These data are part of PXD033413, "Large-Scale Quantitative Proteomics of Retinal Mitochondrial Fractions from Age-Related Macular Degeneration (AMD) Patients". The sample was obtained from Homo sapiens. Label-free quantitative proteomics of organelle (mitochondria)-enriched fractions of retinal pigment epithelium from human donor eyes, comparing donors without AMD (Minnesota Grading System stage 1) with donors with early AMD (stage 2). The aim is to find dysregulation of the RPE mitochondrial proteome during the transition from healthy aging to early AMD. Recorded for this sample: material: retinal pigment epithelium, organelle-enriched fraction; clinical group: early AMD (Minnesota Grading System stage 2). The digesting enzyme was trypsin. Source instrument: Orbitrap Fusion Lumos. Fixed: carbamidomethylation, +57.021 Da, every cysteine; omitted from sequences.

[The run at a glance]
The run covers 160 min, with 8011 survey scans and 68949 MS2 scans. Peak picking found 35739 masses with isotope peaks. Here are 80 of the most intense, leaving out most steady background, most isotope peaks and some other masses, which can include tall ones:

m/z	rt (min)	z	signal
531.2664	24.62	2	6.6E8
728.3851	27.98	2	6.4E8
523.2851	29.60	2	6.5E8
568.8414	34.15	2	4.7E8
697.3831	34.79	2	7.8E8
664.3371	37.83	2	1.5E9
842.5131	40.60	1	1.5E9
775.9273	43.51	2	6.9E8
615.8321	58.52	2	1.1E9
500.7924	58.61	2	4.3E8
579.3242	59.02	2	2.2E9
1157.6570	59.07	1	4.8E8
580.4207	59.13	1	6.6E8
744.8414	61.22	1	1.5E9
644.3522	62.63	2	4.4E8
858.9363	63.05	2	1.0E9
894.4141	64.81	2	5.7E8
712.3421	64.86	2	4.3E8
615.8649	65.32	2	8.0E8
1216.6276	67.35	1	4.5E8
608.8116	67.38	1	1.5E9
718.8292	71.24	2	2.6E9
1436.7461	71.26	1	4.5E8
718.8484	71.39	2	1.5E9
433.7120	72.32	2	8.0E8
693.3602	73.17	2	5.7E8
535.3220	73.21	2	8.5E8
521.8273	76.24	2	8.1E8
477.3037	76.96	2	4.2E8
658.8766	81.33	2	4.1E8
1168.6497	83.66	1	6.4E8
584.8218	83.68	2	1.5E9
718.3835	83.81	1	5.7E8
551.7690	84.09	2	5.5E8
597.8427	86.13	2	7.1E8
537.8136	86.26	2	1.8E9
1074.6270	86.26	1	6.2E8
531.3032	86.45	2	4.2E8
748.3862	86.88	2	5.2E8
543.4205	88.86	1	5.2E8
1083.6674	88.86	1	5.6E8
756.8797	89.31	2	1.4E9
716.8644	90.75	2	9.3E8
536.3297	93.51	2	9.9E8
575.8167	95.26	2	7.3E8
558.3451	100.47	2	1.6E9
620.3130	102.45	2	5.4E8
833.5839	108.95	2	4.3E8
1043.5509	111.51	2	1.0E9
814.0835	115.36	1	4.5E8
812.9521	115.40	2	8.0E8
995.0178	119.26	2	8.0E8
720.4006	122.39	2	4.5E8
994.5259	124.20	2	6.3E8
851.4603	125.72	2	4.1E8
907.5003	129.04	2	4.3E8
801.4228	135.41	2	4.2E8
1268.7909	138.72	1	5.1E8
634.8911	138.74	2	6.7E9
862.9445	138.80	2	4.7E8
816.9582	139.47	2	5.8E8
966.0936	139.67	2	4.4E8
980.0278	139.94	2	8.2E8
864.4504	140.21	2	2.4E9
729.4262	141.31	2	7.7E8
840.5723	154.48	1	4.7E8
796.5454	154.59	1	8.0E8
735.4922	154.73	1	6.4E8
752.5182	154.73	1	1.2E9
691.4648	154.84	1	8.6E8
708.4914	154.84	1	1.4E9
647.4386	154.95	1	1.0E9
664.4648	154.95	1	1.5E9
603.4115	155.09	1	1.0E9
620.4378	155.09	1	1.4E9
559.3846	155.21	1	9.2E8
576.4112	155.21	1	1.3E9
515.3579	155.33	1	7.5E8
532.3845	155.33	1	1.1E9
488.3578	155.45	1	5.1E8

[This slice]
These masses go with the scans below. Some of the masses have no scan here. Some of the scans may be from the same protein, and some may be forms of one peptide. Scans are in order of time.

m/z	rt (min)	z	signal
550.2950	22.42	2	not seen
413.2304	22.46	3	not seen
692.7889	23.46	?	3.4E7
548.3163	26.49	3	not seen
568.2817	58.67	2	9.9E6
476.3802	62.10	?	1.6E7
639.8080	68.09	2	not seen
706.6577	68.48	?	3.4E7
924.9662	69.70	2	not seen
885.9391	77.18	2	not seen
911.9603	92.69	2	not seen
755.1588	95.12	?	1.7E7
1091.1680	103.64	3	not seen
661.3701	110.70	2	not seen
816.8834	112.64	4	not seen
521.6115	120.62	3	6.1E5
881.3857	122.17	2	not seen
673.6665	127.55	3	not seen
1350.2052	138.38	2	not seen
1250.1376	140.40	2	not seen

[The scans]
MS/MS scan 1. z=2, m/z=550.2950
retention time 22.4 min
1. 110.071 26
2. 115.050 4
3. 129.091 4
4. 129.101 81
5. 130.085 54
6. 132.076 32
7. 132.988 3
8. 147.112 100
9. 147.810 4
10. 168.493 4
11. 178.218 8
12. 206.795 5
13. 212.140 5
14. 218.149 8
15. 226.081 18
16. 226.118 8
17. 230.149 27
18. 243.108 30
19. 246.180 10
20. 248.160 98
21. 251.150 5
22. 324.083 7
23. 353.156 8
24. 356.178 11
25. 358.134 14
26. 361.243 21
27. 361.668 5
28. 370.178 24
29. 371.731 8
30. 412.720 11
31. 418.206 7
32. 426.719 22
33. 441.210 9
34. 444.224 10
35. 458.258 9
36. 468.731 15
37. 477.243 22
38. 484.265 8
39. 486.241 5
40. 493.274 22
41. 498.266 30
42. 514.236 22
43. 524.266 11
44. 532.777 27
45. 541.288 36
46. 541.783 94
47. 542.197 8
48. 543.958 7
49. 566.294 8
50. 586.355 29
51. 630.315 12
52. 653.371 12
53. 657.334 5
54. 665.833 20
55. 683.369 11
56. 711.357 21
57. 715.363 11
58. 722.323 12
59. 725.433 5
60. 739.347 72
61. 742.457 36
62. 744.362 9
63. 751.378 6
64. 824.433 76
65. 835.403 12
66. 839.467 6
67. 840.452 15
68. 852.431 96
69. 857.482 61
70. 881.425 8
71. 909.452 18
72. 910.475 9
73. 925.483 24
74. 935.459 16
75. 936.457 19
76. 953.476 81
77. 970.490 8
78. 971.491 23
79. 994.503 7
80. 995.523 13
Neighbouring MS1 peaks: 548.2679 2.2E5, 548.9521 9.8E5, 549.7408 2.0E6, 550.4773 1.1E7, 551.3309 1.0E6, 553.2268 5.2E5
Annotated peaks: 147.11 [y1], 248.16 [y2], 361.24 [y3], 586.36 [y5], 742.46 [y6], 371.73 [y6++], 857.48 [y7], 493.27 [y8++], 243.11 [b2], 358.13 [b3], 514.24 [b4], 739.35 [b6], 370.18 [b6++], 852.43 [b7], 426.72 [b7++], 953.48 [b8], 477.24 [b8++], 129.10 [y1-H2O], 130.09 [y1-NH3], 230.15 [y2-H2O], 725.43 [y6-NH3], 839.47 [y7-H2O], 840.45 [y7-NH3], 484.27 [y8-H2O++], 226.08 [b2-NH3], 722.32 [b6-NH3], 361.67 [b6-NH3++], 835.40 [b7-NH3], 418.21 [b7-NH3++], 935.46 [b8-H2O], 936.46 [b8-NH3], 468.73 [b8-NH3++], 486.24 [a4], 824.43 [a7], 925.48 [a8], 541.29 [precursor-H2O++], 541.78 [precursor-NH3++], 226.12 [int PQ]
Leading candidate: NQDRPQLTK, very strong, 99%

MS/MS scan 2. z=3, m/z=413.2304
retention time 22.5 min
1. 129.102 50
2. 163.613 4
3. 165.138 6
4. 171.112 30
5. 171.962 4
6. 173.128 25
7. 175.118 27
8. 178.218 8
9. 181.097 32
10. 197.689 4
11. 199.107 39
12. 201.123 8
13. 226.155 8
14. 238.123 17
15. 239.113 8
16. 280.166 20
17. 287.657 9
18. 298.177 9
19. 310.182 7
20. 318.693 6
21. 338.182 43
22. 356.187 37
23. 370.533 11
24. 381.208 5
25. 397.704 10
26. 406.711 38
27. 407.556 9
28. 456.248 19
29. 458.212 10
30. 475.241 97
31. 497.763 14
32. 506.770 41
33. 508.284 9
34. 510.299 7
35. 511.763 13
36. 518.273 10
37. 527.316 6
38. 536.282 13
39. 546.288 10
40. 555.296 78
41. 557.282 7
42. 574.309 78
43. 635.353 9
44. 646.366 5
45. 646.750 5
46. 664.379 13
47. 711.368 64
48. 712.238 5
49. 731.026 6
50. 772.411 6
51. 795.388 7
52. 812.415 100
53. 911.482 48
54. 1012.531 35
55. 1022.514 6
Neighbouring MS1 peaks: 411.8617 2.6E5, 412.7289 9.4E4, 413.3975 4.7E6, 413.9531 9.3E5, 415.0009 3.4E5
Annotated peaks: 175.12 [y1], 338.18 [y2], 475.24 [y3], 238.12 [y3++], 574.31 [y4], 287.66 [y4++], 711.37 [y5], 356.19 [y5++], 812.42 [y6], 406.71 [y6++], 911.48 [y7], 456.25 [y7++], 1012.53 [y8], 506.77 [y8++], 555.30 [y9++], 370.53 [y9+++], 226.16 [b2], 527.32 [b5], 664.38 [b6], 458.21 [y3-NH3], 557.28 [y4-NH3], 795.39 [y6-NH3], 397.70 [y6-H2O++], 497.76 [y8-H2O++], 546.29 [y9-H2O++], 646.37 [b6-H2O], 407.56 [precursor-NH3+++], 171.11 [int PT-CO], 173.13 [int TV-CO], 181.10 [int PT-H2O], 199.11 [int PT], 201.12 [int TV], 239.11 [int TH], 280.17 [int PTV-H2O], 298.18 [int PTV], 536.28 [int PTVTH], 635.35 [int PTVTHV]
Leading candidate: KPTVTHVHYR, very strong, 99%

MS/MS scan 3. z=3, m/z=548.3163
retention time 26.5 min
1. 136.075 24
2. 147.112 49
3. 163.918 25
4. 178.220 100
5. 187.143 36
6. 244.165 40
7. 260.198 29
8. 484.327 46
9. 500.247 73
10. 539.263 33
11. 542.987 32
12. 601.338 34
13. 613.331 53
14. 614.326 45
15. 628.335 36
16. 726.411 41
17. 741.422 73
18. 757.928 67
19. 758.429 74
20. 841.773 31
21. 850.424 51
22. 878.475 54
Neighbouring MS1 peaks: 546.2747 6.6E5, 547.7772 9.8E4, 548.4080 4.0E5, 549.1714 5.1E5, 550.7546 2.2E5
Annotated peaks: 147.11 [y1], 260.20 [y2], 628.34 [y6], 741.42 [y7], 878.48 [y8], 757.93 [y14++], 758.43 [y14++ M+1]
Leading candidate: KTTLALHHLSSGHLK, strong, 90%

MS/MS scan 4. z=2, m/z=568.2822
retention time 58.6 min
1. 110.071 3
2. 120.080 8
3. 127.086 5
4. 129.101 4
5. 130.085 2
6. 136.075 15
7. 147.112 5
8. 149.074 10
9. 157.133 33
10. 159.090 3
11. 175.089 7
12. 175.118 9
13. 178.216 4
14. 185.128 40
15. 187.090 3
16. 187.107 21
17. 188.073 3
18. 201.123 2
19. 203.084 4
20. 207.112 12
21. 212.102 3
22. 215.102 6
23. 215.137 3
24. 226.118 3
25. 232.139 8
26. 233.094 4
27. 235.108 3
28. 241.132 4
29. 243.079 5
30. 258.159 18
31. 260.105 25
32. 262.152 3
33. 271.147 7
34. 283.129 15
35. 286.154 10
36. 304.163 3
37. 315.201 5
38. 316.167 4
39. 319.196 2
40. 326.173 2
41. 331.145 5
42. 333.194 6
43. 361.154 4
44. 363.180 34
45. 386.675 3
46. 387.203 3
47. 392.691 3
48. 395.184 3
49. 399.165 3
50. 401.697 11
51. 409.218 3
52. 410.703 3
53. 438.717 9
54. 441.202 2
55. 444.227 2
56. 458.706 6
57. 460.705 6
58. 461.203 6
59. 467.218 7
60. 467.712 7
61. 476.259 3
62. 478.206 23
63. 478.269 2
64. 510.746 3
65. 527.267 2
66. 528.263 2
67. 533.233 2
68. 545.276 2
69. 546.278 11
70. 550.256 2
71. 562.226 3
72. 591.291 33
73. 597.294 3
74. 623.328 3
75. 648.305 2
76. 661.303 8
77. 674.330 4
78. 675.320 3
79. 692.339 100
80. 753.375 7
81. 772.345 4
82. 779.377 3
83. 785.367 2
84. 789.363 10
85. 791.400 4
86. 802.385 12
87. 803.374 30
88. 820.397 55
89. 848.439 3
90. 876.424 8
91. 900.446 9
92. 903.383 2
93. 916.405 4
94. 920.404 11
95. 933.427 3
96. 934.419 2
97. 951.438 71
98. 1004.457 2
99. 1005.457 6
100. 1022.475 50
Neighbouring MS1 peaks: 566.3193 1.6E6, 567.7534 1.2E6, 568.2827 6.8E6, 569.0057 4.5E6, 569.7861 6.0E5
Annotated peaks: 175.12 [y1], 232.14 [y2], 363.18 [y3], 478.21 [y4], 591.29 [y5], 692.34 [y6], 820.40 [y7], 410.70 [y7++], 951.44 [y8], 1022.48 [y9], 185.13 [b2], 316.17 [b3], 444.23 [b4], 545.28 [b5], 674.33 [y6-H2O], 675.32 [y6-NH3], 802.39 [y7-H2O], 803.37 [y7-NH3], 401.70 [y7-H2O++], 933.43 [y8-H2O], 934.42 [y8-NH3], 467.22 [y8-H2O++], 467.71 [y8-NH3++], 1004.46 [y9-H2O], 1005.46 [y9-NH3], 527.27 [b5-H2O], 157.13 [a2], 175.09 [int AM-CO], 203.08 [int AM], 215.14 [int TL], 260.11 [int MQ], 331.15 [int AMQ], 361.15 [int MQT], 461.20 [int TLDM]
Leading candidate: IAMQTLDMGR, very strong, 99%

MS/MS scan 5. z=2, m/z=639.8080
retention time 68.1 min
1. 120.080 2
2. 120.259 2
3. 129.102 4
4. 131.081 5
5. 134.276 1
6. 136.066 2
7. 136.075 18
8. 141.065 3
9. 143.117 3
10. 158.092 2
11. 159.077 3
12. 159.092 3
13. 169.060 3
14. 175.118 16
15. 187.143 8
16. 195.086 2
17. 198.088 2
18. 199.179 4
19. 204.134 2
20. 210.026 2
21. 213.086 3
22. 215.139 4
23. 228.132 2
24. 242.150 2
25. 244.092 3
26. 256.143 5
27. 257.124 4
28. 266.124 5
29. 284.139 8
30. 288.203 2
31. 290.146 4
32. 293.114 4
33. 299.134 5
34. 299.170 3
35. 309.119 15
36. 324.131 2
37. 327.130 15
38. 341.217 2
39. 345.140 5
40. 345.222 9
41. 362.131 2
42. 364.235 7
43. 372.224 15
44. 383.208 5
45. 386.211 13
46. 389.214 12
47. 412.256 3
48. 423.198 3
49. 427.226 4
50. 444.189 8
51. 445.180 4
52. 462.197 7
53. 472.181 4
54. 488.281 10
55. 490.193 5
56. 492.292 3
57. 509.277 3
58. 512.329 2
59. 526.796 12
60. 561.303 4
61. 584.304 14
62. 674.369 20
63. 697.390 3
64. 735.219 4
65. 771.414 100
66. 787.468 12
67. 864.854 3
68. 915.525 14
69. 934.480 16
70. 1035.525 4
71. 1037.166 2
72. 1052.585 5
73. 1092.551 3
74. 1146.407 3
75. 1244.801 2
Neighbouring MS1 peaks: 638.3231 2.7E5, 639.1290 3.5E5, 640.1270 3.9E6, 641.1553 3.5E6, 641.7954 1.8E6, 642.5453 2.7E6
Annotated peaks: 175.12 [y1], 290.15 [y2], 389.21 [y3], 488.28 [y4], 674.37 [y5], 771.41 [y6], 386.21 [y6++], 934.48 [y7], 1035.53 [y8], 1092.55 [y9], 244.09 [b3], 345.14 [b4], 158.09 [y1-NH3], 169.06 [b2-H2O], 327.13 [b4-H2O], 490.19 [b5-H2O], 159.08 [a2], 256.14 [int PW-CO], 284.14 [int PW], 383.21 [int PWV], 136.08 [Y immonium], 159.09 [W immonium]
Leading candidate: EGGTYPWVVDR, very strong, 99%

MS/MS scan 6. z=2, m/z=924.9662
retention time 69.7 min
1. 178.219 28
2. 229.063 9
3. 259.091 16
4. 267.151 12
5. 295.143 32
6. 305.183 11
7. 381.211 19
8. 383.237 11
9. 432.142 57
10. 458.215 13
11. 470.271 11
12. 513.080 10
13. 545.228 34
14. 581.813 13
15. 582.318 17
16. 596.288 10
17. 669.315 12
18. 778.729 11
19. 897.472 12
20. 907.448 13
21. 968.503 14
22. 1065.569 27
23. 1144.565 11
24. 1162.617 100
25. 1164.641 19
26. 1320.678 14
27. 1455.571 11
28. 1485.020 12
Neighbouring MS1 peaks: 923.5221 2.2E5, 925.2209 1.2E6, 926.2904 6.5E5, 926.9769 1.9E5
Annotated peaks: 383.24 [y3], 470.27 [y4], 897.47 [y9], 968.50 [y10], 1065.57 [y11], 1162.62 [y12], 581.81 [y12++], 1320.68 [y14], 295.14 [b2], 458.22 [b3], 669.32 [b6-H2O], 267.15 [a2], 582.32 [y12++ M+1]
Leading candidate: FFYAGTPPAGLAADSHVK, very strong, 99%

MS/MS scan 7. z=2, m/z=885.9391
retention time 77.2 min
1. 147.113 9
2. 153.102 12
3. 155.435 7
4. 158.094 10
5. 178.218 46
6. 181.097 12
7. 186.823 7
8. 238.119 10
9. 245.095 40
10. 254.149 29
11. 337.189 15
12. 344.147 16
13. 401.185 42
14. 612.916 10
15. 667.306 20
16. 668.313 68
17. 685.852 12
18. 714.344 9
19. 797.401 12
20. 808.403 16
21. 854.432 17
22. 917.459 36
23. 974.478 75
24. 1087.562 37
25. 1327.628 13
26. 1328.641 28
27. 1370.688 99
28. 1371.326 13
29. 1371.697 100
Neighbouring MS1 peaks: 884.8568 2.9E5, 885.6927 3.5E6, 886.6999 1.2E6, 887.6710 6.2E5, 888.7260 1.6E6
Annotated peaks: 147.11 [y1], 917.46 [y8], 974.48 [y9], 1087.56 [y10], 1370.69 [y12], 685.85 [y12++], 254.15 [b3], 401.19 [b4], 797.40 [b7], 854.43 [b8], 337.19 [b4-CH4SO], 245.10 [int PM[+15.9949]], 1371.70 [y12 M+1]
Leading candidate: VGPM[+15.9949]PWLGPQTDESIK, strong, 90%

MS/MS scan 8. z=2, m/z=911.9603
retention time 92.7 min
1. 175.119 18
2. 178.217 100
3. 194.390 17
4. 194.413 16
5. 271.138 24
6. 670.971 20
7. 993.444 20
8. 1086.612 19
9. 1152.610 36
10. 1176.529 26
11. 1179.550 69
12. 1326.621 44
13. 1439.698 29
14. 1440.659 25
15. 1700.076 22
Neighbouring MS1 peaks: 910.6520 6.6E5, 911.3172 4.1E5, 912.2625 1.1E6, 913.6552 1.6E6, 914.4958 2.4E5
Annotated peaks: 175.12 [y1], 993.44 [y8], 1179.55 [y10], 1326.62 [y11], 1439.70 [y12], 271.14 [b3]
Leading candidate: VGNILFSVETQTTEER, strong, 90%

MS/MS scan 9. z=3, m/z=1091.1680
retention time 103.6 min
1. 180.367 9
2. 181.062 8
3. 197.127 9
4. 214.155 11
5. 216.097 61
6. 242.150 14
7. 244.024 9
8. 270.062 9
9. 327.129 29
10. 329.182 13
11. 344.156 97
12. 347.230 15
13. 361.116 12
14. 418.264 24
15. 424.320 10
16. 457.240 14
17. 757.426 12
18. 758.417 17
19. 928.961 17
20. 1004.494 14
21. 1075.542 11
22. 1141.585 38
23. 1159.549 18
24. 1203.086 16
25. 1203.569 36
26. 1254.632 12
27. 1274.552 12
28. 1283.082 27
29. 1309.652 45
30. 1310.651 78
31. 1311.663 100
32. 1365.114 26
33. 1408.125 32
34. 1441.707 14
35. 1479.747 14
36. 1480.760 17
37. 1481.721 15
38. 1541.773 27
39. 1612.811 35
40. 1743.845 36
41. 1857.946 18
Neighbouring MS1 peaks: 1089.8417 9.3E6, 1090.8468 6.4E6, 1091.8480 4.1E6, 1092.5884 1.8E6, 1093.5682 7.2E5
Annotated peaks: 347.23 [y3], 418.26 [y4], 1141.59 [y10], 1541.77 [y14], 1612.81 [y15], 1743.85 [y16], 928.96 [y17++], 1159.55 [y21++], 1283.08 [y23++], 1408.13 [y25++], 216.10 [b2], 344.16 [b3], 457.24 [b4], 1274.55 [y23-NH3++], 327.13 [b3-NH3], 214.16 [int QL-CO], 242.15 [int QL], 329.18 [int QLS], 361.12 [int CAE]
Leading candidate: SQQLSYCSTCAEIMATEGLHENETLASLK, strong, 90%

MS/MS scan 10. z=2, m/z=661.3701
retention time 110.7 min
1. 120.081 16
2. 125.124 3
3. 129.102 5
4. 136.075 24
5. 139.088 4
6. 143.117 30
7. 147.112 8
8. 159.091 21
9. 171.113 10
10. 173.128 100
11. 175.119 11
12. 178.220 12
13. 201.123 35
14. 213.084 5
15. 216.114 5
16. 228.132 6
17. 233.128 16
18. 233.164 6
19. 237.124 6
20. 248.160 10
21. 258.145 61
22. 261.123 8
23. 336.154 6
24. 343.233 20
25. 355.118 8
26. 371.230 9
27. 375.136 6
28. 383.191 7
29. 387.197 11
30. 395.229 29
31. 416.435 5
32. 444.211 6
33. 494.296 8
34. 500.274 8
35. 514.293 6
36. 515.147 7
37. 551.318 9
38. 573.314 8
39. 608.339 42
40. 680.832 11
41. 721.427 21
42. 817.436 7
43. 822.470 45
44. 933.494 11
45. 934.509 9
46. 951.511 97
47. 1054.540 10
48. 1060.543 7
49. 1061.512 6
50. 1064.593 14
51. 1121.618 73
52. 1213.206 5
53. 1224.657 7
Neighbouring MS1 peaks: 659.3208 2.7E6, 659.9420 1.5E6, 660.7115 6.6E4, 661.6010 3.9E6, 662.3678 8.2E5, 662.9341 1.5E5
Annotated peaks: 147.11 [y1], 951.51 [y8], 1064.59 [y9], 1121.62 [y10], 201.12 [b2], 258.15 [b3], 371.23 [b4], 129.10 [y1-H2O], 343.23 [y3-H2O], 933.49 [y8-H2O], 173.13 [a2], 143.12 [int GL-CO], 171.11 [int GL], 136.08 [Y immonium]
Leading candidate: ISGLQEYLGTIK, weak, 50%

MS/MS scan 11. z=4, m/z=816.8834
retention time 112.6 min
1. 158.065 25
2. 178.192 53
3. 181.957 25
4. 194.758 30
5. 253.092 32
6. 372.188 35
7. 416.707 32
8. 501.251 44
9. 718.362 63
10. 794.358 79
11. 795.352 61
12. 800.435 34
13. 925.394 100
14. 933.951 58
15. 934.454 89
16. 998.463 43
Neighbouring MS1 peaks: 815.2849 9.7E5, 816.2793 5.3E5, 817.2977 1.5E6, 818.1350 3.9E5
Annotated peaks: 794.36 [y6], 925.39 [y7], 933.95 [b18++], 372.19 [y3-H2O], 934.45 [b18++ M+1]
Leading candidate: AVSKDEAVMLVNHQATGDVCTLMMCLQDK, weak, 60%

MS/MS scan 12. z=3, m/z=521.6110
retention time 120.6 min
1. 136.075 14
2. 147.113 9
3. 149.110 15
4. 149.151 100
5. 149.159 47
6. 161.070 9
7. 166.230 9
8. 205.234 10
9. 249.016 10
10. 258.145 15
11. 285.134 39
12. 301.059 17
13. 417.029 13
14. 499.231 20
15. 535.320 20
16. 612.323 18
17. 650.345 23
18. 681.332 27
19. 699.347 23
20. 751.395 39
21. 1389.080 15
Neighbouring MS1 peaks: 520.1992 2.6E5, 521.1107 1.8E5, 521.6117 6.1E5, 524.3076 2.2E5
Annotated peaks: 147.11 [y1], 535.32 [y4], 650.35 [y5], 751.40 [y6], 285.13 [b2], 499.23 [b4], 612.32 [b5], 699.35 [b6], 258.15 [y2-NH3], 681.33 [b6-H2O]
Leading candidate: FHVDISLTDFIQK, very strong, 99%

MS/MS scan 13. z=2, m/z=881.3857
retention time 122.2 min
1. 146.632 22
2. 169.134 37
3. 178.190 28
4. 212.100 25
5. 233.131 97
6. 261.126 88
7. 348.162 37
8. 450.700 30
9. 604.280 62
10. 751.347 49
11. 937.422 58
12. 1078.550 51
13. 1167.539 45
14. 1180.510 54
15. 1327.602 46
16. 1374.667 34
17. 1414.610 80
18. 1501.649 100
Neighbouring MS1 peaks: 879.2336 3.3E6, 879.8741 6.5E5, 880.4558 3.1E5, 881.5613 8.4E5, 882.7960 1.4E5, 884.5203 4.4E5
Annotated peaks: 604.28 [y4], 751.35 [y5], 937.42 [y6], 1180.51 [y8], 1327.60 [y9], 1414.61 [y10], 1501.65 [y11], 261.13 [b2], 348.16 [b3], 233.13 [a2]
Leading candidate: M[+15.9949]LSSFNEWFWQDR, very strong, 99%

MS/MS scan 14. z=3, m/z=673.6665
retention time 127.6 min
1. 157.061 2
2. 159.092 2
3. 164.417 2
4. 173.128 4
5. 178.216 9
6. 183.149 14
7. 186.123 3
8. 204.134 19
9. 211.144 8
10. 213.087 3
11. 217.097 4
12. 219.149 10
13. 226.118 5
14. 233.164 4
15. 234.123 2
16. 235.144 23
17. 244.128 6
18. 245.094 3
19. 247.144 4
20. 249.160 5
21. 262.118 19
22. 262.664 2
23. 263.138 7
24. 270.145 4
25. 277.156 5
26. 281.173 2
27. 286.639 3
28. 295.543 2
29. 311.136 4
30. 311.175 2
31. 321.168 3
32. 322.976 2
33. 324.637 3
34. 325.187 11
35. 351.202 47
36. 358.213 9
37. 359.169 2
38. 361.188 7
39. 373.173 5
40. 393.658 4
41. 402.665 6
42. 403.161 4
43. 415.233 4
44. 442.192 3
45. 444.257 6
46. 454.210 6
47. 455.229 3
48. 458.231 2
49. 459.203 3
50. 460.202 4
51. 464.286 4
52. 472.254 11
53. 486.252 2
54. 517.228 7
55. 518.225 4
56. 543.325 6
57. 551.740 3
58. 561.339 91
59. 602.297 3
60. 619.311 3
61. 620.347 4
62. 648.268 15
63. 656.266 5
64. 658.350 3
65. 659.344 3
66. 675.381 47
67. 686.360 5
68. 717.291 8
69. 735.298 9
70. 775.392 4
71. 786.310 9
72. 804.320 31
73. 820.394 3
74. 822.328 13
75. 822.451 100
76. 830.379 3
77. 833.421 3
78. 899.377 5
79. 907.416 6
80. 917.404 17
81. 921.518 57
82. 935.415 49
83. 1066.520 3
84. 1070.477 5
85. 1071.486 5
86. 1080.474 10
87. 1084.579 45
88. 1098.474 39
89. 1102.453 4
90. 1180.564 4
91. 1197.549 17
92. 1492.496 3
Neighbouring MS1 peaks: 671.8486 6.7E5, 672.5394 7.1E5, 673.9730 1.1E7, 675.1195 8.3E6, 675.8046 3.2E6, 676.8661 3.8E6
Annotated peaks: 204.13 [y2], 351.20 [y3], 464.29 [y4], 561.34 [y5], 281.17 [y5++], 675.38 [y6], 822.45 [y7], 921.52 [y8], 1084.58 [y9], 686.36 [y12++], 244.13 [b2], 373.17 [b3], 460.20 [b4], 517.23 [b5], 648.27 [b6], 324.64 [b6++], 735.30 [b7], 822.33 [b8], 935.42 [b9], 1098.47 [b10], 1197.55 [b11], 186.12 [y2-H2O], 658.35 [y6-NH3], 226.12 [b2-H2O], 442.19 [b4-H2O], 717.29 [b7-H2O], 804.32 [b8-H2O], 402.67 [b8-H2O++], 403.16 [b8-NH3++], 917.40 [b9-H2O], 459.20 [b9-H2O++], 1080.47 [b10-H2O], 907.42 [a9], 1070.48 [a10], 183.15 [int PI-CO], 211.14 [int PI], 219.15 [int VF-CO], 234.12 [int FN-CO], 235.14 [int YV-CO], 247.14 [int VF], 249.16 [int LY-CO], 262.12 [int FN], 263.14 [int YV], 277.16 [int LY], 325.19 [int NPI], 358.21 [int PIF], 359.17 [int FNP], 361.19 [int VFN], 415.23 [int PIFG], 472.25 [int FNPI], 1071.49 [a10 M+1]
Leading candidate: DKESGMSSLYVFNPIFGK, very strong, 99%

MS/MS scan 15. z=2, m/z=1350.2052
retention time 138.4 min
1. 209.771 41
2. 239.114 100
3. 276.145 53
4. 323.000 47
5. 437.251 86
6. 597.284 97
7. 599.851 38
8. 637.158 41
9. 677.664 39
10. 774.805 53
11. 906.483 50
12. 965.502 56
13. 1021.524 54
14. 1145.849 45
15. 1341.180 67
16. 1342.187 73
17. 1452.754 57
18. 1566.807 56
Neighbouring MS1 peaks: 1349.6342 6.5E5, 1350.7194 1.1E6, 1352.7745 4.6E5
Annotated peaks: 965.50 [y9], 1452.75 [y14], 239.11 [b2], 437.25 [b4], 597.28 [b5], 906.48 [b8], 1021.52 [b9], 1341.18 [precursor-H2O++]
Leading candidate: HTVVCPVIDIISADTLAYSSSPVVR, strong, 90%

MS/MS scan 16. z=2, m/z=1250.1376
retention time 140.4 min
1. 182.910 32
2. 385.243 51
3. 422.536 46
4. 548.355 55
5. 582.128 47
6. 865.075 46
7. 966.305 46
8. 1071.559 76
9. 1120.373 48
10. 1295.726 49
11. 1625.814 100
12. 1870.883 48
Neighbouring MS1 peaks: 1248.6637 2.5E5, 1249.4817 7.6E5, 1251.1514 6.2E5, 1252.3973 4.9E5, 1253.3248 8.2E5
Annotated peaks: 548.36 [y4], 1071.56 [y9], 1625.81 [y15], 1870.88 [y17], 385.24 [b4]
Leading candidate: TGILMLNMGGPETLGDVHDFLLR, weak, 60%

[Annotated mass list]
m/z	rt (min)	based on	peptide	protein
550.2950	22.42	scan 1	NQDRPQLTK	CERS4
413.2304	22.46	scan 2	KPTVTHVHYR	LPGAT1
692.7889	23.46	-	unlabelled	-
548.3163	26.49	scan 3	KTTLALHHLSSGHLK	EMC1
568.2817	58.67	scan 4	IAMQTLDMGR	ACADS
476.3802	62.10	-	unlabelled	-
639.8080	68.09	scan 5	EGGTYPWVVDR	TMEM104
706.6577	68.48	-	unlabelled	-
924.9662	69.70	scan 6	FFYAGTPPAGLAADSHVK	ENDOD1
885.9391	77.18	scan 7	VGPM[+15.9949]PWLGPQTDESIK	FECH
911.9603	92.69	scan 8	VGNILFSVETQTTEER	TTC13
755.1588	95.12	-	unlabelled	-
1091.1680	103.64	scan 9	SQQLSYCSTCAEIMATEGLHENETLASLK	GNB5
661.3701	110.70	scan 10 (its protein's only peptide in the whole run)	ISGLQEYLGTIK (uncertain)	CNTRL, if the peptide is right (rests on one peptide)
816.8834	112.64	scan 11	AVSKDEAVMLVNHQATGDVCTLMMCLQDK (uncertain)	LPGAT1, if the peptide is right
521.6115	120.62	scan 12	FHVDISLTDFIQK	KARS1
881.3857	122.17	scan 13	M[+15.9949]LSSFNEWFWQDR	CERS4
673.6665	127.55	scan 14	DKESGMSSLYVFNPIFGK	EMC1
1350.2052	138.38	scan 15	HTVVCPVIDIISADTLAYSSSPVVR	GALNT11
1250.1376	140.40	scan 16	TGILMLNMGGPETLGDVHDFLLR (uncertain)	FECH, if the peptide is right

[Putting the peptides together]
- Scans 1 and 13: 2 peptides of Ceramide synthase 4 (CERS4, Q9HA82). These scans cover residues 1-13 and 123-131 of its 394 residues.
- Scans 3 and 14: 2 peptides of ER membrane protein complex subunit 1 (EMC1, Q8N766). These scans cover residues 148-162 and 593-610 of its 993 residues.